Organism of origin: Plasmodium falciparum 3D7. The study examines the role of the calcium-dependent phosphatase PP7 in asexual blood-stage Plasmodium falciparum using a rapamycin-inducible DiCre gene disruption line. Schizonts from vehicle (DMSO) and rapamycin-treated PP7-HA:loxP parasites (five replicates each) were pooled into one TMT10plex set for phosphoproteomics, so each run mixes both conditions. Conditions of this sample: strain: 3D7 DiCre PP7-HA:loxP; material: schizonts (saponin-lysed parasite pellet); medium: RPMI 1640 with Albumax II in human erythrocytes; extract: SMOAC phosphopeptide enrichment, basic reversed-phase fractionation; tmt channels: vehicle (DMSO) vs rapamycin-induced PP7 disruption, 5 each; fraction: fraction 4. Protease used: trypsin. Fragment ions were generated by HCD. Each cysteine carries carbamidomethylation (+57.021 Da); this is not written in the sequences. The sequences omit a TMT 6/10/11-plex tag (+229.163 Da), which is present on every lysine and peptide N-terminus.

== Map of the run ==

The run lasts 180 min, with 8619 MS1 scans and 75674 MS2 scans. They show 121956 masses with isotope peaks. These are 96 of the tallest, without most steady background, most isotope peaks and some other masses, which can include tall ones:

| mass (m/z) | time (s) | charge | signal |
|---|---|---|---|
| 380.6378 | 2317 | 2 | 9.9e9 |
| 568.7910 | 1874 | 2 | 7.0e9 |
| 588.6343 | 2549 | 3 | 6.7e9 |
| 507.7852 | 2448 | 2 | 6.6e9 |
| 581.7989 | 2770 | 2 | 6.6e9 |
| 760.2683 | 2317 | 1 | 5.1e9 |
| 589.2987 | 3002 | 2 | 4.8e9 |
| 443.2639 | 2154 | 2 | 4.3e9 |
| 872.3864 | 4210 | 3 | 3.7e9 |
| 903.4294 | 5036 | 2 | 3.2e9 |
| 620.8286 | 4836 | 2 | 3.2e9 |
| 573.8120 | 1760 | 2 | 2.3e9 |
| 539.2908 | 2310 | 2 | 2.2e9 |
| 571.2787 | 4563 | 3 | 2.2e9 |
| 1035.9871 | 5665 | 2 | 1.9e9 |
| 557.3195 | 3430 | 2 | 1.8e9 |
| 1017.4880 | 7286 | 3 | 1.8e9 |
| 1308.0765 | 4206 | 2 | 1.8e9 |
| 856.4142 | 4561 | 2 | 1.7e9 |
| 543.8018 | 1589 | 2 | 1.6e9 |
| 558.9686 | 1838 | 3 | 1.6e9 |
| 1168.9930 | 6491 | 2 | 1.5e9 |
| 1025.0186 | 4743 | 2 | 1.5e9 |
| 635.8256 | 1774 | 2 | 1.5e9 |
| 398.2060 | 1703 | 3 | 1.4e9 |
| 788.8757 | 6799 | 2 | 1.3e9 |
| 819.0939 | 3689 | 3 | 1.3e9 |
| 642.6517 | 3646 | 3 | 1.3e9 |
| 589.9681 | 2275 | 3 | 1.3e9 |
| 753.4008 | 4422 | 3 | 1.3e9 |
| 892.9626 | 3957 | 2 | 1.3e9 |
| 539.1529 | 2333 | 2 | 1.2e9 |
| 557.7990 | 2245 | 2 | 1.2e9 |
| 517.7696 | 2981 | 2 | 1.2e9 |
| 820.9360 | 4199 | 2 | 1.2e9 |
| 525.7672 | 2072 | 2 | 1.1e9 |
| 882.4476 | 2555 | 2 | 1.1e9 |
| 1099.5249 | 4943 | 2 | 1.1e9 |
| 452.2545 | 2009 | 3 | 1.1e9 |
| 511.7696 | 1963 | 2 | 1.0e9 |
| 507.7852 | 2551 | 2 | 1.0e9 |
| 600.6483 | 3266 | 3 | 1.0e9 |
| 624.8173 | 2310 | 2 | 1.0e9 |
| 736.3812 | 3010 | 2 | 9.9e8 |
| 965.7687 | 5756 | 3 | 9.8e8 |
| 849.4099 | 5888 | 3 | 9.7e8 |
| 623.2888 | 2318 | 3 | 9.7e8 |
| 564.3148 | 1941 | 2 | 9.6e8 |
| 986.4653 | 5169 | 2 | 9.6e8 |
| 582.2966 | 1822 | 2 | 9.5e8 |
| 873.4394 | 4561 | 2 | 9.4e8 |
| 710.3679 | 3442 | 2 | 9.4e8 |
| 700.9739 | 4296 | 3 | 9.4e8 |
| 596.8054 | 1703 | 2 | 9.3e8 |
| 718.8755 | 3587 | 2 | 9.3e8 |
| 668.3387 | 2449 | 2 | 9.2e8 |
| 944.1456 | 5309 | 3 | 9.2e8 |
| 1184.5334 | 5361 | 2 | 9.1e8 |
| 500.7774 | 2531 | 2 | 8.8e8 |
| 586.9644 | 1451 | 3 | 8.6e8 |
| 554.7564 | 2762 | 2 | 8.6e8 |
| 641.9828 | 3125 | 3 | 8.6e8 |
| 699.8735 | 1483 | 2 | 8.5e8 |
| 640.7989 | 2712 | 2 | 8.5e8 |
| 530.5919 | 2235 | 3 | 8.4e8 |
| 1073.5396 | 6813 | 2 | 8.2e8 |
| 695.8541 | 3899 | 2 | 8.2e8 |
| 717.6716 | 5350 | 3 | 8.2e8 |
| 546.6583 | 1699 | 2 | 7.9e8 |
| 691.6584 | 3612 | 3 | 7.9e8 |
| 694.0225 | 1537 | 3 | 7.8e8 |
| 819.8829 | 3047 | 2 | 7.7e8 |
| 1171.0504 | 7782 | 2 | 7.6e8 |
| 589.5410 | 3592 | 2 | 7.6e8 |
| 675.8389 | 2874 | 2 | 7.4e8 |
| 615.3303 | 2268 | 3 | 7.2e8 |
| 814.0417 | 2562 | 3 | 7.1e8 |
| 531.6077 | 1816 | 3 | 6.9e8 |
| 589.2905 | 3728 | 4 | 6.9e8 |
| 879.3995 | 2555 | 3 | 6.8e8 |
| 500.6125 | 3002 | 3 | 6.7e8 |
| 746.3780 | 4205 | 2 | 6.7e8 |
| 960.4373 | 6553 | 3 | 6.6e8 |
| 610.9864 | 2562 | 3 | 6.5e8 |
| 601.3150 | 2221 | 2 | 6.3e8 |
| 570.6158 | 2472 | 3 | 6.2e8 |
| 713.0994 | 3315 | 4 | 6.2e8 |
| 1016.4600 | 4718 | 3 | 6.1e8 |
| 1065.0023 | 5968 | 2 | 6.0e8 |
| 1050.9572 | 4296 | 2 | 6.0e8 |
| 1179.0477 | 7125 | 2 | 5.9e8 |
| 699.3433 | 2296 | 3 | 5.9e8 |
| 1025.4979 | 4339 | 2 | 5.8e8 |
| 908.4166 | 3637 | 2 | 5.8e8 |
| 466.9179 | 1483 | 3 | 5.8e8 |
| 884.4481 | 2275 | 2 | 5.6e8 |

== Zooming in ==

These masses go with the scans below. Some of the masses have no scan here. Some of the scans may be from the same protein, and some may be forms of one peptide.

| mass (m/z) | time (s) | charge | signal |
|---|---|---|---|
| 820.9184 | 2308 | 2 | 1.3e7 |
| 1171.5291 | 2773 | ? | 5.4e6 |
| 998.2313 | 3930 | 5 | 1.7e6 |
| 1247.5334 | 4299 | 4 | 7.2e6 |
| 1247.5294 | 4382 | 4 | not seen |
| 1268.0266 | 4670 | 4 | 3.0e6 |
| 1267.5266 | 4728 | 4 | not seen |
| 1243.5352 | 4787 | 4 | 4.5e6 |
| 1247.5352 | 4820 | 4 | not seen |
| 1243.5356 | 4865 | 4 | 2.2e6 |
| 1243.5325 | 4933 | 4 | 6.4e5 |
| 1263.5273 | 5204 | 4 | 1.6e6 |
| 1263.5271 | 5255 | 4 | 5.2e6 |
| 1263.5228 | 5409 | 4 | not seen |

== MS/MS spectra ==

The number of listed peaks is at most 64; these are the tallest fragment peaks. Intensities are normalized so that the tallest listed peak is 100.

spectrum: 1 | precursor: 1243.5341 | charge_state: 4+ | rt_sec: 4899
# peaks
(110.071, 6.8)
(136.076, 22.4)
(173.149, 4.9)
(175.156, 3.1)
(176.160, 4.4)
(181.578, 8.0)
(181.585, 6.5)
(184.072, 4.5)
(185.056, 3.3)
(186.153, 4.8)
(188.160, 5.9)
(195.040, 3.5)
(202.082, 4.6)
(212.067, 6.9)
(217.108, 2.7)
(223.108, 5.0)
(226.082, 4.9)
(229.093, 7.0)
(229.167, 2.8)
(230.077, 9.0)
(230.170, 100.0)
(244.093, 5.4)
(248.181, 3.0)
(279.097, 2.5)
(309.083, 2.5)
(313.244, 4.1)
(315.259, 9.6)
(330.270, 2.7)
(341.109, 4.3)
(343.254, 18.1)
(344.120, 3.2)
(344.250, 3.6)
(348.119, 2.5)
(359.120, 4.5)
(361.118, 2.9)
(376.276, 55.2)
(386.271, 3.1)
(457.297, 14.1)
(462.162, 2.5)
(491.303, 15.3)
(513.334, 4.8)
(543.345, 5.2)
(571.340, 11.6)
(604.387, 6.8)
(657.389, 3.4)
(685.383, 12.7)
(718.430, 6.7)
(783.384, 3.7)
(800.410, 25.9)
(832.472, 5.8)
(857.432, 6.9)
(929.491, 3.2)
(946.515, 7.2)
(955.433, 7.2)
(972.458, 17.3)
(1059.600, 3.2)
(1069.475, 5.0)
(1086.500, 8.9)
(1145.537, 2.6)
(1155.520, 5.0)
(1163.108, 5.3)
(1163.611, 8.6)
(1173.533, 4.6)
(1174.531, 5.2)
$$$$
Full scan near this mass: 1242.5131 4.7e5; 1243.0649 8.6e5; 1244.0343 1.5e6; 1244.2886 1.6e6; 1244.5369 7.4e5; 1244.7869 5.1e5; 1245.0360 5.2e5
Top hit: LNNNDGDNSYDNENDMINNDYNERHS(ph)GNNSYINNNLDK
Match confidence: 35%
Next best: LNNNDGDNSYDNENDMINNDYNERHSGNNS(ph)YINNNLDK (30%); LNNNDGDNSYDNENDMINNDY(ph)NERHSGNNSYINNNLDK (10%); LNNNDGDNSYDNENDMINNDYNERHSGNNSY(ph)INNNLDK (5%)
Source protein: Major facilitator superfamily-related transporter, putative (PF3D7_0614300, C6KSY4), if the peptide is right
Labelled peaks, taking the likeliest candidate: 110.071 immonium H, 136.076 immonium Y, 184.072 internal NS-H2O, 202.082 internal NS, 226.082 internal NE-H2O, 229.093 internal NN, 230.077 internal ND, 230.170 cleaved tag, 244.093 internal NE, 279.097 internal YD, 315.259 a1, 341.109 internal DNE-H2O, 343.254 b1, 344.120 internal NND, 359.120 internal DNE, 361.118 internal NDM, 376.276 y1, 457.297 b2, 491.303 y2, 543.345 a3, 571.340 b3, 604.387 y3, 657.389 a4, 685.383 b4, 718.430 y4, 783.384 b5-NH3, 800.410 b5, 832.472 y5, 857.432 b6, 929.491 y6-NH3, 946.515 y6, 955.433 b7-NH3, 972.458 b7, 1059.600 y7, 1069.475 b8-NH3, 1086.500 b8, 1145.537 a9, 1155.520 b9-H2O, 1173.533 b9, 1174.531 b9 isotope

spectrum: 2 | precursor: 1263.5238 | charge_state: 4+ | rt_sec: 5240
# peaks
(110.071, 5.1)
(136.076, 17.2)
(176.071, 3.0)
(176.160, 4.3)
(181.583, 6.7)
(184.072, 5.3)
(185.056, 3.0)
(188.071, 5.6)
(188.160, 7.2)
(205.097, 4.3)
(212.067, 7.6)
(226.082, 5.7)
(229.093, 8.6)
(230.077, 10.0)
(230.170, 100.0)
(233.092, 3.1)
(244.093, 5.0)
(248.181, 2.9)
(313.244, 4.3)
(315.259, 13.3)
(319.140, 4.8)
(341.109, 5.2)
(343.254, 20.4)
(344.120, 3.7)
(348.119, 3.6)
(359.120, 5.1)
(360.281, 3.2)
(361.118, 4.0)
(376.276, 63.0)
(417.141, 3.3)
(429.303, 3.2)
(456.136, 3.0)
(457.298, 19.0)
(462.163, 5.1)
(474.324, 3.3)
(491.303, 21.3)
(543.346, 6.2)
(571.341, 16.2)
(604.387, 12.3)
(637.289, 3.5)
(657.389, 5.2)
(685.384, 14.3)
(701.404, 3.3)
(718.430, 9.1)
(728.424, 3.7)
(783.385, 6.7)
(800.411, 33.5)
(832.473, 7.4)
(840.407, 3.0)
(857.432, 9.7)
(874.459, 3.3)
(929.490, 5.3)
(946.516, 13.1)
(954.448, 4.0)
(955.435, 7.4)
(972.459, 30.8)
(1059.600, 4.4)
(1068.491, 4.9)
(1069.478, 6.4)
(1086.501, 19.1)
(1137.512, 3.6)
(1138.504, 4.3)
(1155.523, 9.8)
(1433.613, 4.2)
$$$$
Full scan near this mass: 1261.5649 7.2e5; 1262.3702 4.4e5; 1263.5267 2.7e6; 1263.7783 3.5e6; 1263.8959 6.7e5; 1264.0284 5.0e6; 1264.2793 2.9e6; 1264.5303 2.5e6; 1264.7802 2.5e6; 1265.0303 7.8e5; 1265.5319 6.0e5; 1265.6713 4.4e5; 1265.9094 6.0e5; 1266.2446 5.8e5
Top hit: LNNNDGDNS(ph)YDNENDMINNDYNERHS(ph)GNNSYINNNLDK
Match confidence: 30%
Next best: LNNNDGDNS(ph)YDNENDMINNDYNERHSGNNS(ph)YINNNLDK (25%); LNNNDGDNS(ph)YDNENDMINNDY(ph)NERHSGNNSYINNNLDK (15%); LNNNDGDNS(ph)YDNENDMINNDYNERHSGNNSY(ph)INNNLDK (10%)
Source protein: Major facilitator superfamily-related transporter, putative (PF3D7_0614300, C6KSY4), if the peptide is right
Labelled peaks, taking the likeliest candidate: 110.071 immonium H, 136.076 immonium Y, 226.082 internal NE-H2O, 229.093 internal NN, 230.077 internal ND, 230.170 cleaved tag, 244.093 internal NE, 315.259 a1, 341.109 internal DNE-H2O, 343.254 b1, 344.120 internal NND, 359.120 internal DNE, 361.118 internal NDM, 376.276 y1, 429.303 a2, 457.298 b2, 491.303 y2, 543.346 a3, 571.341 b3, 604.387 y3, 657.389 a4, 685.384 b4, 701.404 y4-NH3, 718.430 y4, 783.385 b5-NH3, 800.411 b5, 832.473 y5, 840.407 b6-NH3, 857.432 b6, 929.490 y6-NH3, 946.516 y6, 954.448 b7-H2O, 955.435 b7-NH3, 972.459 b7, 1059.600 y7, 1068.491 b8-H2O, 1069.478 b8-NH3, 1086.501 b8, 1155.523 b9-H3PO4, 1433.613 b11-H3PO4

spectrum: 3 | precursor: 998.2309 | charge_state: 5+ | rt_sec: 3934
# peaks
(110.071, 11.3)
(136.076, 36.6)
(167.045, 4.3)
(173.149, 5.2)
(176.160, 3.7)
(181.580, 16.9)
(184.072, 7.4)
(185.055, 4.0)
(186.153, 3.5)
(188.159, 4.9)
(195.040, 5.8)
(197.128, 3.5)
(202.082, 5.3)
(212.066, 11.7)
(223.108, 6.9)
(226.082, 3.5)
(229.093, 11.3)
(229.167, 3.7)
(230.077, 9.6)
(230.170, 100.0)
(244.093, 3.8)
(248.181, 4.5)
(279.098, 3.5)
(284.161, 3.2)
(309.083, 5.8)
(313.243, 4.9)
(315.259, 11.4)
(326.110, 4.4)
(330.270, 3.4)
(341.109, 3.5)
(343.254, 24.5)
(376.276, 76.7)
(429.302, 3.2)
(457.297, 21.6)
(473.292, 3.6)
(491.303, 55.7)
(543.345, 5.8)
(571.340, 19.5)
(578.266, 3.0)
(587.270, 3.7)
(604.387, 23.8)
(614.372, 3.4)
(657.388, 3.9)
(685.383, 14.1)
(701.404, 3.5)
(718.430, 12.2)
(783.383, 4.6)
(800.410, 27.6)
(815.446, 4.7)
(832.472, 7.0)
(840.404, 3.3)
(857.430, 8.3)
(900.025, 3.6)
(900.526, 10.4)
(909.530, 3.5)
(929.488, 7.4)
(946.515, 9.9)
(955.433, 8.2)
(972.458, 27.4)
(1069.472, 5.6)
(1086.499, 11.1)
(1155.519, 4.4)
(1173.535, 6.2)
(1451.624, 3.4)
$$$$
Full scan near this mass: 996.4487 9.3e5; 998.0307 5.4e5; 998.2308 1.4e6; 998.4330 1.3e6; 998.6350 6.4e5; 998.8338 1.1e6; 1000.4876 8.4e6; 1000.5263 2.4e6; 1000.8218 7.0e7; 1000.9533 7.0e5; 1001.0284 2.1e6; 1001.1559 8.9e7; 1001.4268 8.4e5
Top hit: LNNNDGDNSYDNENDM(ox)INNDYNERHSGNNS(ph)YINNNLDK
Match confidence: 40%
Next best: LNNNDGDNSYDNENDM(ox)INNDYNERHS(ph)GNNSYINNNLDK (35%); LNNNDGDNSYDNENDM(ox)INNDY(ph)NERHSGNNSYINNNLDK (5%)
Source protein: Major facilitator superfamily-related transporter, putative (PF3D7_0614300, C6KSY4)
Labelled peaks, taking the likeliest candidate: 110.071 immonium H, 136.076 immonium Y, 184.072 internal NS-H2O, 202.082 internal NS, 226.082 internal NE-H2O, 229.093 internal NN, 230.077 internal ND, 230.170 cleaved tag, 244.093 internal NE, 279.098 internal YD, 315.259 a1, 343.254 b1, 376.276 y1, 429.302 a2, 457.297 b2, 473.292 y2-H2O, 491.303 y2, 543.345 a3, 571.340 b3, 604.387 y3, 657.388 a4, 685.383 b4, 701.404 y4-NH3, 718.430 y4, 783.383 b5-NH3, 800.410 b5, 815.446 y5-NH3, 832.472 y5, 840.404 b6-NH3, 857.430 b6, 929.488 y6-NH3, 946.515 y6, 955.433 b7-NH3, 972.458 b7, 1069.472 b8-NH3, 1086.499 b8, 1155.519 b9-H2O, 1173.535 b9, 1451.624 b11

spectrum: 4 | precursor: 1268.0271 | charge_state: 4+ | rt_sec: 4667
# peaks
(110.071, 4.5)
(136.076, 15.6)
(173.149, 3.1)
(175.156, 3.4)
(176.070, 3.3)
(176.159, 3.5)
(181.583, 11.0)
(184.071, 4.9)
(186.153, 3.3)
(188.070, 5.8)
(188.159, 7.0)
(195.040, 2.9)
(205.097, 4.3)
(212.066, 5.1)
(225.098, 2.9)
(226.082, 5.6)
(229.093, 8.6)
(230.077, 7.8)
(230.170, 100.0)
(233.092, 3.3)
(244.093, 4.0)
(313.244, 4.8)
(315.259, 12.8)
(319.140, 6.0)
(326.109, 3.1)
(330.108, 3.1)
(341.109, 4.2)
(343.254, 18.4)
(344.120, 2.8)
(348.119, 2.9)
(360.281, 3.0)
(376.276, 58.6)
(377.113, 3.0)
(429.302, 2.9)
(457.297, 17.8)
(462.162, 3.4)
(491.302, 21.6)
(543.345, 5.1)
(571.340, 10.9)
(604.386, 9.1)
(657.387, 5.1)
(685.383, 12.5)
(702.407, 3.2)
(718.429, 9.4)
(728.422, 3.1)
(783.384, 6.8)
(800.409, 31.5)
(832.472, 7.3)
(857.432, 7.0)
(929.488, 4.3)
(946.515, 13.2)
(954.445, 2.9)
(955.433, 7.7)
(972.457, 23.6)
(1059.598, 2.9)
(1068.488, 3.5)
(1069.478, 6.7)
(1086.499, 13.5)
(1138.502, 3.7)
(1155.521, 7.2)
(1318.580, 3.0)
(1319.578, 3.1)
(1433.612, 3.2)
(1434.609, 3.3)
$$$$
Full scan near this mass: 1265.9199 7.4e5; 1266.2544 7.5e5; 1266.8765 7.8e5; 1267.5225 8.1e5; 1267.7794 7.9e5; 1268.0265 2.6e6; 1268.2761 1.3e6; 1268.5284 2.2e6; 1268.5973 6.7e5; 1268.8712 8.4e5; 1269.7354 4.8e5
Top hit: LNNNDGDNS(ph)YDNENDM(ox)INNDYNERHS(ph)GNNSYINNNLDK selected as M+2
Match confidence: 30%
Next best: LNNNDGDNS(ph)YDNENDM(ox)INNDYNERHSGNNS(ph)YINNNLDK selected as M+2 (25%); LNNNDGDNS(ph)YDNENDM(ox)INNDY(ph)NERHSGNNSYINNNLDK selected as M+2 (15%); LNNNDGDNS(ph)YDNENDM(ox)INNDYNERHSGNNSY(ph)INNNLDK selected as M+2 (10%)
Source protein: Major facilitator superfamily-related transporter, putative (PF3D7_0614300, C6KSY4), if the peptide is right
Labelled peaks, taking the likeliest candidate: 110.071 immonium H, 136.076 immonium Y, 226.082 internal NE-H2O, 229.093 internal NN, 230.077 internal ND, 230.170 cleaved tag, 244.093 internal NE, 315.259 a1, 343.254 b1, 344.120 internal NND, 376.276 y1, 377.113 internal NDM(ox), 429.302 a2, 457.297 b2, 491.302 y2, 543.345 a3, 571.340 b3, 604.386 y3, 657.387 a4, 685.383 b4, 718.429 y4, 783.384 b5-NH3, 800.409 b5, 832.472 y5, 857.432 b6, 929.488 y6-NH3, 946.515 y6, 954.445 b7-H2O, 955.433 b7-NH3, 972.457 b7, 1059.598 y7, 1068.488 b8-H2O, 1069.478 b8-NH3, 1086.499 b8, 1155.521 b9-H3PO4, 1318.580 b10-H3PO4, 1319.578 b10-H3PO4 isotope, 1433.612 b11-H3PO4, 1434.609 b11-H3PO4 isotope

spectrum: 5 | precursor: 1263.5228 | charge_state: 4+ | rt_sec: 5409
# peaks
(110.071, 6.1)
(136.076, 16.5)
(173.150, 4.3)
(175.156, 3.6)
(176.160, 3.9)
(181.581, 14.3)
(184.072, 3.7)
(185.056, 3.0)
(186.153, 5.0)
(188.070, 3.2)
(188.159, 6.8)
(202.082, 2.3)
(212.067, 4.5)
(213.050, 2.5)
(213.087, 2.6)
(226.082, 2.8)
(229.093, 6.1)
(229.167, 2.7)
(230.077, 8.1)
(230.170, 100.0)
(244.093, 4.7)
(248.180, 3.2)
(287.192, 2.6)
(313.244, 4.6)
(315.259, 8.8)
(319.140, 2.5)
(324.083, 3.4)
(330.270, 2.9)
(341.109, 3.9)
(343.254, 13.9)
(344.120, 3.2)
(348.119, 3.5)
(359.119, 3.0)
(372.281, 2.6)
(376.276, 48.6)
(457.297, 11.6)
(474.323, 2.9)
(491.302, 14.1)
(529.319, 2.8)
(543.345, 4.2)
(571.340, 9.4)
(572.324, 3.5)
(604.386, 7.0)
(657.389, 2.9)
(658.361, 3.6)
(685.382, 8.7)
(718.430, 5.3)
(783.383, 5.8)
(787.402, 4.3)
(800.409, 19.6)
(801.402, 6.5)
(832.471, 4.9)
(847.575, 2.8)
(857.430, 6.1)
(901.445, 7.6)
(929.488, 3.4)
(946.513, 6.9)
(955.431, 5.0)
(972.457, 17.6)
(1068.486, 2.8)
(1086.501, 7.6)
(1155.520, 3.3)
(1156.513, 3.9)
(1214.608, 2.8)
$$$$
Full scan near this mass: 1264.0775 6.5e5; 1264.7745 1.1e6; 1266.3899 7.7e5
Top hit: LNNNDGDNSYDNENDMINNDYNERHS(ph)GNNS(ph)YINNNLDK
Match confidence: 15%
Next best: LNNNDGDNS(ph)YDNENDMINNDYNERHSGNNS(ph)YINNNLDK (10%); LNNNDGDNS(ph)YDNENDMINNDYNERHS(ph)GNNSYINNNLDK (10%); LNNNDGDNSYDNENDMINNDY(ph)NERHSGNNS(ph)YINNNLDK (5%)
Source protein: Major facilitator superfamily-related transporter, putative (PF3D7_0614300, C6KSY4), if the peptide is right
Labelled peaks, taking the likeliest candidate: 110.071 immonium H, 136.076 immonium Y, 184.072 internal NS-H2O, 202.082 internal NS, 226.082 internal NE-H2O, 229.093 internal NN, 230.077 internal ND, 230.170 cleaved tag, 244.093 internal NE, 315.259 a1, 341.109 internal DNE-H2O, 343.254 b1, 344.120 internal NND, 359.119 internal DNE, 376.276 y1, 457.297 b2, 491.302 y2, 543.345 a3, 571.340 b3, 604.386 y3, 657.389 a4, 685.382 b4, 718.430 y4, 783.383 b5-NH3, 800.409 b5, 832.471 y5, 857.430 b6, 929.488 y6-NH3, 946.513 y6, 955.431 b7-NH3, 972.457 b7, 1068.486 b8-H2O, 1086.501 b8, 1155.520 b9-H2O, 1156.513 b9-NH3

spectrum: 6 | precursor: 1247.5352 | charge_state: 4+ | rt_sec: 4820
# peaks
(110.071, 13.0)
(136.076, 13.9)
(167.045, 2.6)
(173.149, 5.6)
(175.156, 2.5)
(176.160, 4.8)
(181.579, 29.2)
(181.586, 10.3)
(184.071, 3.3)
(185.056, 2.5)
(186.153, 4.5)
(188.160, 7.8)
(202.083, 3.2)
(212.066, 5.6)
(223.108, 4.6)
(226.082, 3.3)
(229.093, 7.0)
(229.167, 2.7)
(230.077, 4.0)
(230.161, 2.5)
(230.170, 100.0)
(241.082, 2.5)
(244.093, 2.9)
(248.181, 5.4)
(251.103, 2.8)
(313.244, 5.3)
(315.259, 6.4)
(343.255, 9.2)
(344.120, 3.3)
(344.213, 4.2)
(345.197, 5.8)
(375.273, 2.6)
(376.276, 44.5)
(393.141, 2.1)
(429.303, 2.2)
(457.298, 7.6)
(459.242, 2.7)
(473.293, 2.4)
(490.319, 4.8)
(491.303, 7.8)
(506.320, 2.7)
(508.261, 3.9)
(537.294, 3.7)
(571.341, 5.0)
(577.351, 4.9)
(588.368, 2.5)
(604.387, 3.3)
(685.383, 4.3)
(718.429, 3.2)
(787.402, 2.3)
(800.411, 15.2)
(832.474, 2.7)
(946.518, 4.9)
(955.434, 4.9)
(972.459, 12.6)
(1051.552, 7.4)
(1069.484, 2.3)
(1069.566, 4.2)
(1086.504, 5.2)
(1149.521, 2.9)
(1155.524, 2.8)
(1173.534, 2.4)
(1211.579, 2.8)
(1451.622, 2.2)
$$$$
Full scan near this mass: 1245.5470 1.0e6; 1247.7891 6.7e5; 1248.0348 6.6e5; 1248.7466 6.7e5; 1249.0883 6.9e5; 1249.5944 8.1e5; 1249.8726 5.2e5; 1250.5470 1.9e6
Top hit: LNNNDGDNSYDNENDM(ox)INNDYNERHSGNNS(ph)YINNNLDK
Match confidence: 35%
Next best: LNNNDGDNSYDNENDM(ox)INNDYNERHS(ph)GNNSYINNNLDK (30%); LNNNDGDNSYDNENDM(ox)INNDYNERHSGNNSY(ph)INNNLDK (15%); LNNNDGDNSYDNENDM(ox)INNDY(ph)NERHSGNNSYINNNLDK (5%)
Source protein: Major facilitator superfamily-related transporter, putative (PF3D7_0614300, C6KSY4)
Labelled peaks, taking the likeliest candidate: 110.071 immonium H, 136.076 immonium Y, 230.170 cleaved tag, 315.259 a1, 343.255 b1, 344.120 internal NND, 376.276 y1, 393.141 internal YDN, 429.303 a2, 457.298 b2, 473.293 y2-H2O, 491.303 y2, 571.341 b3, 604.387 y3, 685.383 b4, 718.429 y4, 800.411 b5, 832.474 y5, 946.518 y6, 955.434 b7-NH3, 972.459 b7, 1069.484 b8-NH3, 1086.504 b8, 1149.521 y17++, 1155.524 b9-H2O, 1173.534 b9, 1451.622 b11

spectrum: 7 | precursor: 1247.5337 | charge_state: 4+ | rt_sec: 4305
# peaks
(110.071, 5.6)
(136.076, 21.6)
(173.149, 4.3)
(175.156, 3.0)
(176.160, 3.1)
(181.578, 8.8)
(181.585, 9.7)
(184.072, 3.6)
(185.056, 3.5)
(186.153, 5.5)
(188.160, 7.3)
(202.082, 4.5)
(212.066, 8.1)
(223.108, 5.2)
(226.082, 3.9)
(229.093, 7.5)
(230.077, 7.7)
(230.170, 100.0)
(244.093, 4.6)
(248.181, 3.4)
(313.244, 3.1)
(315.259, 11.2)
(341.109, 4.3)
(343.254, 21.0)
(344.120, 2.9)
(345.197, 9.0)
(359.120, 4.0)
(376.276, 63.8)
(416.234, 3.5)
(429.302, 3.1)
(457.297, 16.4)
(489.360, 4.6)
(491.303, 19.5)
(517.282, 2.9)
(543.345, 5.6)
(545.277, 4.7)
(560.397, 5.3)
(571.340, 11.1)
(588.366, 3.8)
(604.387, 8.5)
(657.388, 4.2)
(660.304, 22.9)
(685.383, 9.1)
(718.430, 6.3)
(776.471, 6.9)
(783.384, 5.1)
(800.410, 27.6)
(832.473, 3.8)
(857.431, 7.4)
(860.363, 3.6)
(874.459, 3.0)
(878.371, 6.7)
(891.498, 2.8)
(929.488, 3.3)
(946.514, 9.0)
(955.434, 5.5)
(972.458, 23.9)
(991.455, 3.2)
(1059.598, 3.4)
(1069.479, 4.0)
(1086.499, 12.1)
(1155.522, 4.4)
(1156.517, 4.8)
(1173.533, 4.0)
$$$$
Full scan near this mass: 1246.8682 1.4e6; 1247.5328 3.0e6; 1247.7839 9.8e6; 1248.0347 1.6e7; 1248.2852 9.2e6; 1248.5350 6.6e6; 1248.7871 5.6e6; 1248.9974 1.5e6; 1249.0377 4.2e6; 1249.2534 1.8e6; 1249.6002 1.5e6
Top hit: LNNNDGDNSYDNENDM(ox)INNDYNERHS(ph)GNNSYINNNLDK
Match confidence: 35%
Next best: LNNNDGDNSYDNENDM(ox)INNDYNERHSGNNS(ph)YINNNLDK (30%); LNNNDGDNSYDNENDM(ox)INNDY(ph)NERHSGNNSYINNNLDK (10%); LNNNDGDNSYDNENDM(ox)INNDYNERHSGNNSY(ph)INNNLDK (5%)
Source protein: Major facilitator superfamily-related transporter, putative (PF3D7_0614300, C6KSY4), if the peptide is right
Labelled peaks, taking the likeliest candidate: 110.071 immonium H, 136.076 immonium Y, 184.072 internal NS-H2O, 202.082 internal NS, 226.082 internal NE-H2O, 229.093 internal NN, 230.077 internal ND, 230.170 cleaved tag, 244.093 internal NE, 315.259 a1, 341.109 internal DNE-H2O, 343.254 b1, 344.120 internal NND, 359.120 internal DNE, 376.276 y1, 429.302 a2, 457.297 b2, 491.303 y2, 543.345 a3, 571.340 b3, 604.387 y3, 657.388 a4, 685.383 b4, 718.430 y4, 783.384 b5-NH3, 800.410 b5, 832.473 y5, 857.431 b6, 929.488 y6-NH3, 946.514 y6, 955.434 b7-NH3, 972.458 b7, 1059.598 y7, 1069.479 b8-NH3, 1086.499 b8, 1155.522 b9-H2O, 1156.517 b9-NH3, 1173.533 b9

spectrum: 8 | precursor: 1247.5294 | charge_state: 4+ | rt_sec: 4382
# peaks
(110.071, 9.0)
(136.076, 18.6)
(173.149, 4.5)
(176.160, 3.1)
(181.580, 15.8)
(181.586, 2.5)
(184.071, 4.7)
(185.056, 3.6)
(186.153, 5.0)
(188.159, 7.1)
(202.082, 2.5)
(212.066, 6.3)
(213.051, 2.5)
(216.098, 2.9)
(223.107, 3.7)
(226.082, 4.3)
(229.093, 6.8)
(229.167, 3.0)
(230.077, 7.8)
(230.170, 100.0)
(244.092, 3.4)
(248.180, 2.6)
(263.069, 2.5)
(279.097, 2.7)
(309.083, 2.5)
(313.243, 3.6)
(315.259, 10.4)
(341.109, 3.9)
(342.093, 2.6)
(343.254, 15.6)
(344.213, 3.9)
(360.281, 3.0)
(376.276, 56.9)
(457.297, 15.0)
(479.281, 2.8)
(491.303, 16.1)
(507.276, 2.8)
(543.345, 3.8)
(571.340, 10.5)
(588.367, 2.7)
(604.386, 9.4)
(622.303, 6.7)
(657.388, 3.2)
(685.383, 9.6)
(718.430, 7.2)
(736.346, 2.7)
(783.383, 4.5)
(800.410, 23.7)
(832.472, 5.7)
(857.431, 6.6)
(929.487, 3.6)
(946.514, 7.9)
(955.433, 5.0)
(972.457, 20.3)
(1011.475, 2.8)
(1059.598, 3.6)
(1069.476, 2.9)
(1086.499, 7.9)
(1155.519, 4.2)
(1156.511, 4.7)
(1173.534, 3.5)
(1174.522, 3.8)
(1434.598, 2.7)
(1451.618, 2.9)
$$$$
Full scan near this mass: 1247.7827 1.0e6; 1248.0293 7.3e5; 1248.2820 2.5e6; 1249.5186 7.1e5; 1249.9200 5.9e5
Top hit: LNNNDGDNSYDNENDM(ox)INNDYNERHS(ph)GNNSYINNNLDK
Match confidence: 35%
Next best: LNNNDGDNSYDNENDM(ox)INNDYNERHSGNNS(ph)YINNNLDK (35%); LNNNDGDNSYDNENDM(ox)INNDY(ph)NERHSGNNSYINNNLDK (10%); LNNNDGDNSYDNENDM(ox)INNDYNERHSGNNSY(ph)INNNLDK (5%)
Source protein: Major facilitator superfamily-related transporter, putative (PF3D7_0614300, C6KSY4)
Labelled peaks, taking the likeliest candidate: 110.071 immonium H, 136.076 immonium Y, 184.071 internal NS-H2O, 202.082 internal NS, 216.098 internal NE-CO, 226.082 internal NE-H2O, 229.093 internal NN, 230.077 internal ND, 230.170 cleaved tag, 244.092 internal NE, 263.069 internal DM(ox), 279.097 internal YD, 315.259 a1, 343.254 b1, 376.276 y1, 457.297 b2, 491.303 y2, 543.345 a3, 571.340 b3, 604.386 y3, 657.388 a4, 685.383 b4, 718.430 y4, 783.383 b5-NH3, 800.410 b5, 832.472 y5, 857.431 b6, 929.487 y6-NH3, 946.514 y6, 955.433 b7-NH3, 972.457 b7, 1059.598 y7, 1069.476 b8-NH3, 1086.499 b8, 1155.519 b9-H2O, 1156.511 b9-NH3, 1173.534 b9, 1434.598 b11-NH3, 1451.618 b11

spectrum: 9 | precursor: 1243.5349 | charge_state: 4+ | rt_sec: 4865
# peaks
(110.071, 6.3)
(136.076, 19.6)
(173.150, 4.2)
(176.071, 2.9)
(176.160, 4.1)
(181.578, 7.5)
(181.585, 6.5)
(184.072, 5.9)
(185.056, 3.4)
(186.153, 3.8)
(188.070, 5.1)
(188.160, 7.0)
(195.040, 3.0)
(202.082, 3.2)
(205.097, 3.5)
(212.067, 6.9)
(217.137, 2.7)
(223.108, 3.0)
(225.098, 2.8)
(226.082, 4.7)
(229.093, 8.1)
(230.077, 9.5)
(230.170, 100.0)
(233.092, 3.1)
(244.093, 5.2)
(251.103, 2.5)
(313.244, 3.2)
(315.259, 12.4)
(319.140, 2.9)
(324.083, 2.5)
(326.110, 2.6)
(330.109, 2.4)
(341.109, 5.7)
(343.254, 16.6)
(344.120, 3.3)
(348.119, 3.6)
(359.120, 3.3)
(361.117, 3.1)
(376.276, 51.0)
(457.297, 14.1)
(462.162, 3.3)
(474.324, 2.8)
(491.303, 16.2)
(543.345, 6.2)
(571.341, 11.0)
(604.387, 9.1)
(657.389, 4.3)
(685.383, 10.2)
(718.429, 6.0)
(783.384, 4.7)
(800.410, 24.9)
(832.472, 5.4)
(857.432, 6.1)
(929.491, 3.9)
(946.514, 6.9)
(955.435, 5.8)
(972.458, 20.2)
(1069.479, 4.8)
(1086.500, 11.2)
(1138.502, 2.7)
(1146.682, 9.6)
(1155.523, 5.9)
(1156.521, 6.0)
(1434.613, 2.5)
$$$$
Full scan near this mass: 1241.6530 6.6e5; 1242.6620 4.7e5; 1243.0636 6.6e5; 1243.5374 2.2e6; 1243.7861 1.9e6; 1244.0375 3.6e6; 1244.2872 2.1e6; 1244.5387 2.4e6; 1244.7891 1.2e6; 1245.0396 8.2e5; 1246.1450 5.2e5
Top hit: LNNNDGDNS(ph)YDNENDMINNDYNERHSGNNSYINNNLDK
Match confidence: 35%
Next best: LNNNDGDNSYDNENDMINNDYNERHSGNNS(ph)YINNNLDK (20%); LNNNDGDNSYDNENDMINNDYNERHS(ph)GNNSYINNNLDK (20%); LNNNDGDNSYDNENDMINNDY(ph)NERHSGNNSYINNNLDK (5%)
Source protein: Major facilitator superfamily-related transporter, putative (PF3D7_0614300, C6KSY4), if the peptide is right
Labelled peaks, taking the likeliest candidate: 110.071 immonium H, 136.076 immonium Y, 184.072 internal NS-H2O, 202.082 internal NS, 223.108 internal SY-CO, 225.098 internal HS, 226.082 internal NE-H2O, 229.093 internal NN, 230.077 internal ND, 230.170 cleaved tag, 233.092 internal SY-H2O, 244.093 internal NE, 251.103 internal SY, 315.259 a1, 341.109 internal DNE-H2O, 343.254 b1, 344.120 internal NND, 359.120 internal DNE, 361.117 internal NDM, 376.276 y1, 457.297 b2, 491.303 y2, 543.345 a3, 571.341 b3, 604.387 y3, 657.389 a4, 685.383 b4, 718.429 y4, 783.384 b5-NH3, 800.410 b5, 832.472 y5, 857.432 b6, 929.491 y6-NH3, 946.514 y6, 955.435 b7-NH3, 972.458 b7, 1069.479 b8-NH3, 1086.500 b8, 1155.523 b9-H3PO4, 1156.521 b9-H3PO4 isotope

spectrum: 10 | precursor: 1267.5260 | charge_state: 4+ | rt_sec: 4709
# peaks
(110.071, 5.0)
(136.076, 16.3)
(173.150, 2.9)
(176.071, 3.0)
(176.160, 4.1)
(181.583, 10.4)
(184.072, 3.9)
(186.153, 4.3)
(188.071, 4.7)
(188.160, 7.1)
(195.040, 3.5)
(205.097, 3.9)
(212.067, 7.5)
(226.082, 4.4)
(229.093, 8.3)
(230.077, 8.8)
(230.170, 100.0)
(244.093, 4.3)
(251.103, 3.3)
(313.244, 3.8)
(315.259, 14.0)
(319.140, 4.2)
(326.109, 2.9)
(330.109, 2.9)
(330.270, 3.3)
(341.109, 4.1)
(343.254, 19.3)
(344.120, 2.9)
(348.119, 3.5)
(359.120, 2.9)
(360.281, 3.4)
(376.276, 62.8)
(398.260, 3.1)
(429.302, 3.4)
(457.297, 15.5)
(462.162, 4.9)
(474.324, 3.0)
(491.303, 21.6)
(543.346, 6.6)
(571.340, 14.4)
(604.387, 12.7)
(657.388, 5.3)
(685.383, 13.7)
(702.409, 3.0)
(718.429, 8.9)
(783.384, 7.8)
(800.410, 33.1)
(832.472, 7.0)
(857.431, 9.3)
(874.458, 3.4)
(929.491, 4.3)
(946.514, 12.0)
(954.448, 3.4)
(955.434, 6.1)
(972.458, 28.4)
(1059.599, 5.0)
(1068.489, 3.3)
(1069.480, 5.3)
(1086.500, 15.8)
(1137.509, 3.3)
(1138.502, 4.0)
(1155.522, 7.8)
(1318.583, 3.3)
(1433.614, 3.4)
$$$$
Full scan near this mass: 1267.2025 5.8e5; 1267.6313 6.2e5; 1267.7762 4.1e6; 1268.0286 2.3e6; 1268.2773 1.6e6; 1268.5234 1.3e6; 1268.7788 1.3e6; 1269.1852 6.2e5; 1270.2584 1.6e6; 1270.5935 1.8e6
Top hit: LNNNDGDNS(ph)YDNENDM(ox)INNDYNERHS(ph)GNNSYINNNLDK
Match confidence: 30%
Next best: LNNNDGDNS(ph)YDNENDM(ox)INNDYNERHSGNNS(ph)YINNNLDK (25%); LNNNDGDNS(ph)YDNENDM(ox)INNDY(ph)NERHSGNNSYINNNLDK (15%); LNNNDGDNS(ph)YDNENDM(ox)INNDYNERHSGNNSY(ph)INNNLDK (10%)
Source protein: Major facilitator superfamily-related transporter, putative (PF3D7_0614300, C6KSY4), if the peptide is right
Labelled peaks, taking the likeliest candidate: 110.071 immonium H, 136.076 immonium Y, 226.082 internal NE-H2O, 229.093 internal NN, 230.077 internal ND, 230.170 cleaved tag, 244.093 internal NE, 251.103 internal SY, 315.259 a1, 341.109 internal DNE-H2O, 343.254 b1, 344.120 internal NND, 359.120 internal DNE, 376.276 y1, 429.302 a2, 457.297 b2, 491.303 y2, 543.346 a3, 571.340 b3, 604.387 y3, 657.388 a4, 685.383 b4, 718.429 y4, 783.384 b5-NH3, 800.410 b5, 832.472 y5, 857.431 b6, 929.491 y6-NH3, 946.514 y6, 954.448 b7-H2O, 955.434 b7-NH3, 972.458 b7, 1059.599 y7, 1068.489 b8-H2O, 1069.480 b8-NH3, 1086.500 b8, 1155.522 b9-H3PO4, 1318.583 b10-H3PO4, 1433.614 b11-H3PO4

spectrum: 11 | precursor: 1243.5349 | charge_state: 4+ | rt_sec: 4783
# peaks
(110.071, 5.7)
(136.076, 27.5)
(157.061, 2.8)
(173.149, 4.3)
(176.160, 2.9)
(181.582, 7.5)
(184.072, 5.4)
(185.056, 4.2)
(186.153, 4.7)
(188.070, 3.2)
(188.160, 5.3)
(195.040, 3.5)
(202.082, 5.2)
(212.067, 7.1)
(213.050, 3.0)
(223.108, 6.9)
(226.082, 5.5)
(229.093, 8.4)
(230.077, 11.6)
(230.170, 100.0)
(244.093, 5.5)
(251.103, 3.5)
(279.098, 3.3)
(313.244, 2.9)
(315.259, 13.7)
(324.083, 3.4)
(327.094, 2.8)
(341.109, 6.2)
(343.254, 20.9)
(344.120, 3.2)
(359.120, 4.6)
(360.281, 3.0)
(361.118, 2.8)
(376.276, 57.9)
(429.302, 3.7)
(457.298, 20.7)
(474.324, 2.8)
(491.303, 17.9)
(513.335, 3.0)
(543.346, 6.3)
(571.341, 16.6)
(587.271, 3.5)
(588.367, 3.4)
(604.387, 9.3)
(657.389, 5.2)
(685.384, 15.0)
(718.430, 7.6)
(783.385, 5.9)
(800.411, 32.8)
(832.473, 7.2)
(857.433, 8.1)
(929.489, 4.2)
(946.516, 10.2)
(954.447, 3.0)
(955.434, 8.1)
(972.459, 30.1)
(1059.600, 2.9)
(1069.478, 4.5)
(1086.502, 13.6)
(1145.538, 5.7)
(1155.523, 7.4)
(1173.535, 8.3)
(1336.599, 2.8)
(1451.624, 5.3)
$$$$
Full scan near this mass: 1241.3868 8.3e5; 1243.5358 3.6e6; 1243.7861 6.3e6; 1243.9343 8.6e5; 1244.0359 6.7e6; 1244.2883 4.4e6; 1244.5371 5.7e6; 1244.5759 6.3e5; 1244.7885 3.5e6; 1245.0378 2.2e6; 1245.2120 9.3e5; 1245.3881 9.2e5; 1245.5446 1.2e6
Top hit: LNNNDGDNSYDNENDMINNDYNERHS(ph)GNNSYINNNLDK
Match confidence: 40%
Next best: LNNNDGDNSYDNENDMINNDYNERHSGNNS(ph)YINNNLDK (35%); LNNNDGDNSYDNENDMINNDY(ph)NERHSGNNSYINNNLDK (10%); LNNNDGDNSYDNENDMINNDYNERHSGNNSY(ph)INNNLDK (5%)
Source protein: Major facilitator superfamily-related transporter, putative (PF3D7_0614300, C6KSY4)
Labelled peaks, taking the likeliest candidate: 110.071 immonium H, 136.076 immonium Y, 184.072 internal NS-H2O, 202.082 internal NS, 223.108 internal SY-CO, 226.082 internal NE-H2O, 229.093 internal NN, 230.077 internal ND, 230.170 cleaved tag, 244.093 internal NE, 251.103 internal SY, 279.098 internal YD, 315.259 a1, 341.109 internal DNE-H2O, 343.254 b1, 344.120 internal NND, 359.120 internal DNE, 361.118 internal NDM, 376.276 y1, 429.302 a2, 457.298 b2, 491.303 y2, 543.346 a3, 571.341 b3, 604.387 y3, 657.389 a4, 685.384 b4, 718.430 y4, 783.385 b5-NH3, 800.411 b5, 832.473 y5, 857.433 b6, 929.489 y6-NH3, 946.516 y6, 954.447 b7-H2O, 955.434 b7-NH3, 972.459 b7, 1059.600 y7, 1069.478 b8-NH3, 1086.502 b8, 1145.538 a9, 1155.523 b9-H2O, 1173.535 b9, 1336.599 b10, 1451.624 b11

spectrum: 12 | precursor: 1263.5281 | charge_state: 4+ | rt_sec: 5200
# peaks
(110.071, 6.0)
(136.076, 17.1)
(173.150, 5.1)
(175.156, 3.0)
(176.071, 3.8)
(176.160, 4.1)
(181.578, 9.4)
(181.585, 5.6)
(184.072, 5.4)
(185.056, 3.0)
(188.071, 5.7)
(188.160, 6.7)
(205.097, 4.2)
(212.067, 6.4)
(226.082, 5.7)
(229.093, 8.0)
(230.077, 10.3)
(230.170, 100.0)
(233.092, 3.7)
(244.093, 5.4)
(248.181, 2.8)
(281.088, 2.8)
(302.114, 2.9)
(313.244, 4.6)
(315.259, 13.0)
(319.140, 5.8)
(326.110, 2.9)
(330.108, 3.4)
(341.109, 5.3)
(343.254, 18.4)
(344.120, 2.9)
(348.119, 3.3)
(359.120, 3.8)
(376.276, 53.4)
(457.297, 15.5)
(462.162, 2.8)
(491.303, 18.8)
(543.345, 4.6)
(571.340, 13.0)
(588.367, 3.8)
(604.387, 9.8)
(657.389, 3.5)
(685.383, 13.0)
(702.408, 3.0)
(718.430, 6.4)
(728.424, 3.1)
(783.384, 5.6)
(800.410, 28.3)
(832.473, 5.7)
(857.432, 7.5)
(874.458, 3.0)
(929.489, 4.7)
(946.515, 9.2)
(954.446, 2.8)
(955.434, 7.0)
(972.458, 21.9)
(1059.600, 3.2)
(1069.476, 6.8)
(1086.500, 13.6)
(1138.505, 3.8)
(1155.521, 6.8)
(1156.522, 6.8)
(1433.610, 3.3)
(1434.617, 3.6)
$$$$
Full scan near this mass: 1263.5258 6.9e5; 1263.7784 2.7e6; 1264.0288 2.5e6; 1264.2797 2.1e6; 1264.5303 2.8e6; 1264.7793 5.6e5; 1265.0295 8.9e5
Top hit: LNNNDGDNS(ph)YDNENDMINNDYNERHS(ph)GNNSYINNNLDK
Match confidence: 25%
Next best: LNNNDGDNS(ph)YDNENDMINNDYNERHSGNNS(ph)YINNNLDK (20%); LNNNDGDNS(ph)YDNENDMINNDY(ph)NERHSGNNSYINNNLDK (15%); LNNNDGDNS(ph)YDNENDMINNDYNERHSGNNSY(ph)INNNLDK (10%)
Source protein: Major facilitator superfamily-related transporter, putative (PF3D7_0614300, C6KSY4), if the peptide is right
Labelled peaks, taking the likeliest candidate: 110.071 immonium H, 136.076 immonium Y, 226.082 internal NE-H2O, 229.093 internal NN, 230.077 internal ND, 230.170 cleaved tag, 244.093 internal NE, 315.259 a1, 341.109 internal DNE-H2O, 343.254 b1, 344.120 internal NND, 359.120 internal DNE, 376.276 y1, 457.297 b2, 491.303 y2, 543.345 a3, 571.340 b3, 604.387 y3, 657.389 a4, 685.383 b4, 718.430 y4, 783.384 b5-NH3, 800.410 b5, 832.473 y5, 857.432 b6, 929.489 y6-NH3, 946.515 y6, 954.446 b7-H2O, 955.434 b7-NH3, 972.458 b7, 1059.600 y7, 1069.476 b8-NH3, 1086.500 b8, 1155.521 b9-H3PO4, 1156.522 b9-H3PO4 isotope, 1433.610 b11-H3PO4, 1434.617 b11-H3PO4 isotope

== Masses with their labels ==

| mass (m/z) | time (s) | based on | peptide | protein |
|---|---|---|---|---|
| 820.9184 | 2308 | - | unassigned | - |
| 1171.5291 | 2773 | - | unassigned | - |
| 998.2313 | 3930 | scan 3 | LNNNDGDNSYDNENDM(ox)INNDYNERHSGNNS(ph)YINNNLDK (site uncertain) | Major facilitator superfamily-related transporter, putative (C6KSY4) |
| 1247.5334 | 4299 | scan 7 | LNNNDGDNSYDNENDM(ox)INNDYNERHS(ph)GNNSYINNNLDK (only a guess) | Major facilitator superfamily-related transporter, putative (C6KSY4), if the peptide is right |
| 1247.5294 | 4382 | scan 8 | LNNNDGDNSYDNENDM(ox)INNDYNERHS(ph)GNNSYINNNLDK (site uncertain) | Major facilitator superfamily-related transporter, putative (C6KSY4) |
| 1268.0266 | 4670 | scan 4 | LNNNDGDNS(ph)YDNENDM(ox)INNDYNERHS(ph)GNNSYINNNLDK selected as M+2 (only a guess) | Major facilitator superfamily-related transporter, putative (C6KSY4), if the peptide is right |
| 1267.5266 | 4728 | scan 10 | LNNNDGDNS(ph)YDNENDM(ox)INNDYNERHS(ph)GNNSYINNNLDK (only a guess) | Major facilitator superfamily-related transporter, putative (C6KSY4), if the peptide is right |
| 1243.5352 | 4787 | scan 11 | LNNNDGDNSYDNENDMINNDYNERHS(ph)GNNSYINNNLDK (site uncertain) | Major facilitator superfamily-related transporter, putative (C6KSY4) |
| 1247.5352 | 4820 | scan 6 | LNNNDGDNSYDNENDM(ox)INNDYNERHSGNNS(ph)YINNNLDK (site uncertain) | Major facilitator superfamily-related transporter, putative (C6KSY4) |
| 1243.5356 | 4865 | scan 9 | LNNNDGDNS(ph)YDNENDMINNDYNERHSGNNSYINNNLDK (only a guess) | Major facilitator superfamily-related transporter, putative (C6KSY4), if the peptide is right |
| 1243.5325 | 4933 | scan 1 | LNNNDGDNSYDNENDMINNDYNERHS(ph)GNNSYINNNLDK (only a guess) | Major facilitator superfamily-related transporter, putative (C6KSY4), if the peptide is right |
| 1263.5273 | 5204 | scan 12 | LNNNDGDNS(ph)YDNENDMINNDYNERHS(ph)GNNSYINNNLDK (only a guess) | Major facilitator superfamily-related transporter, putative (C6KSY4), if the peptide is right |
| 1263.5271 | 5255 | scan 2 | LNNNDGDNS(ph)YDNENDMINNDYNERHS(ph)GNNSYINNNLDK (only a guess) | Major facilitator superfamily-related transporter, putative (C6KSY4), if the peptide is right |
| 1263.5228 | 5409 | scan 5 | LNNNDGDNSYDNENDMINNDYNERHS(ph)GNNS(ph)YINNNLDK (only a guess) | Major facilitator superfamily-related transporter, putative (C6KSY4), if the peptide is right |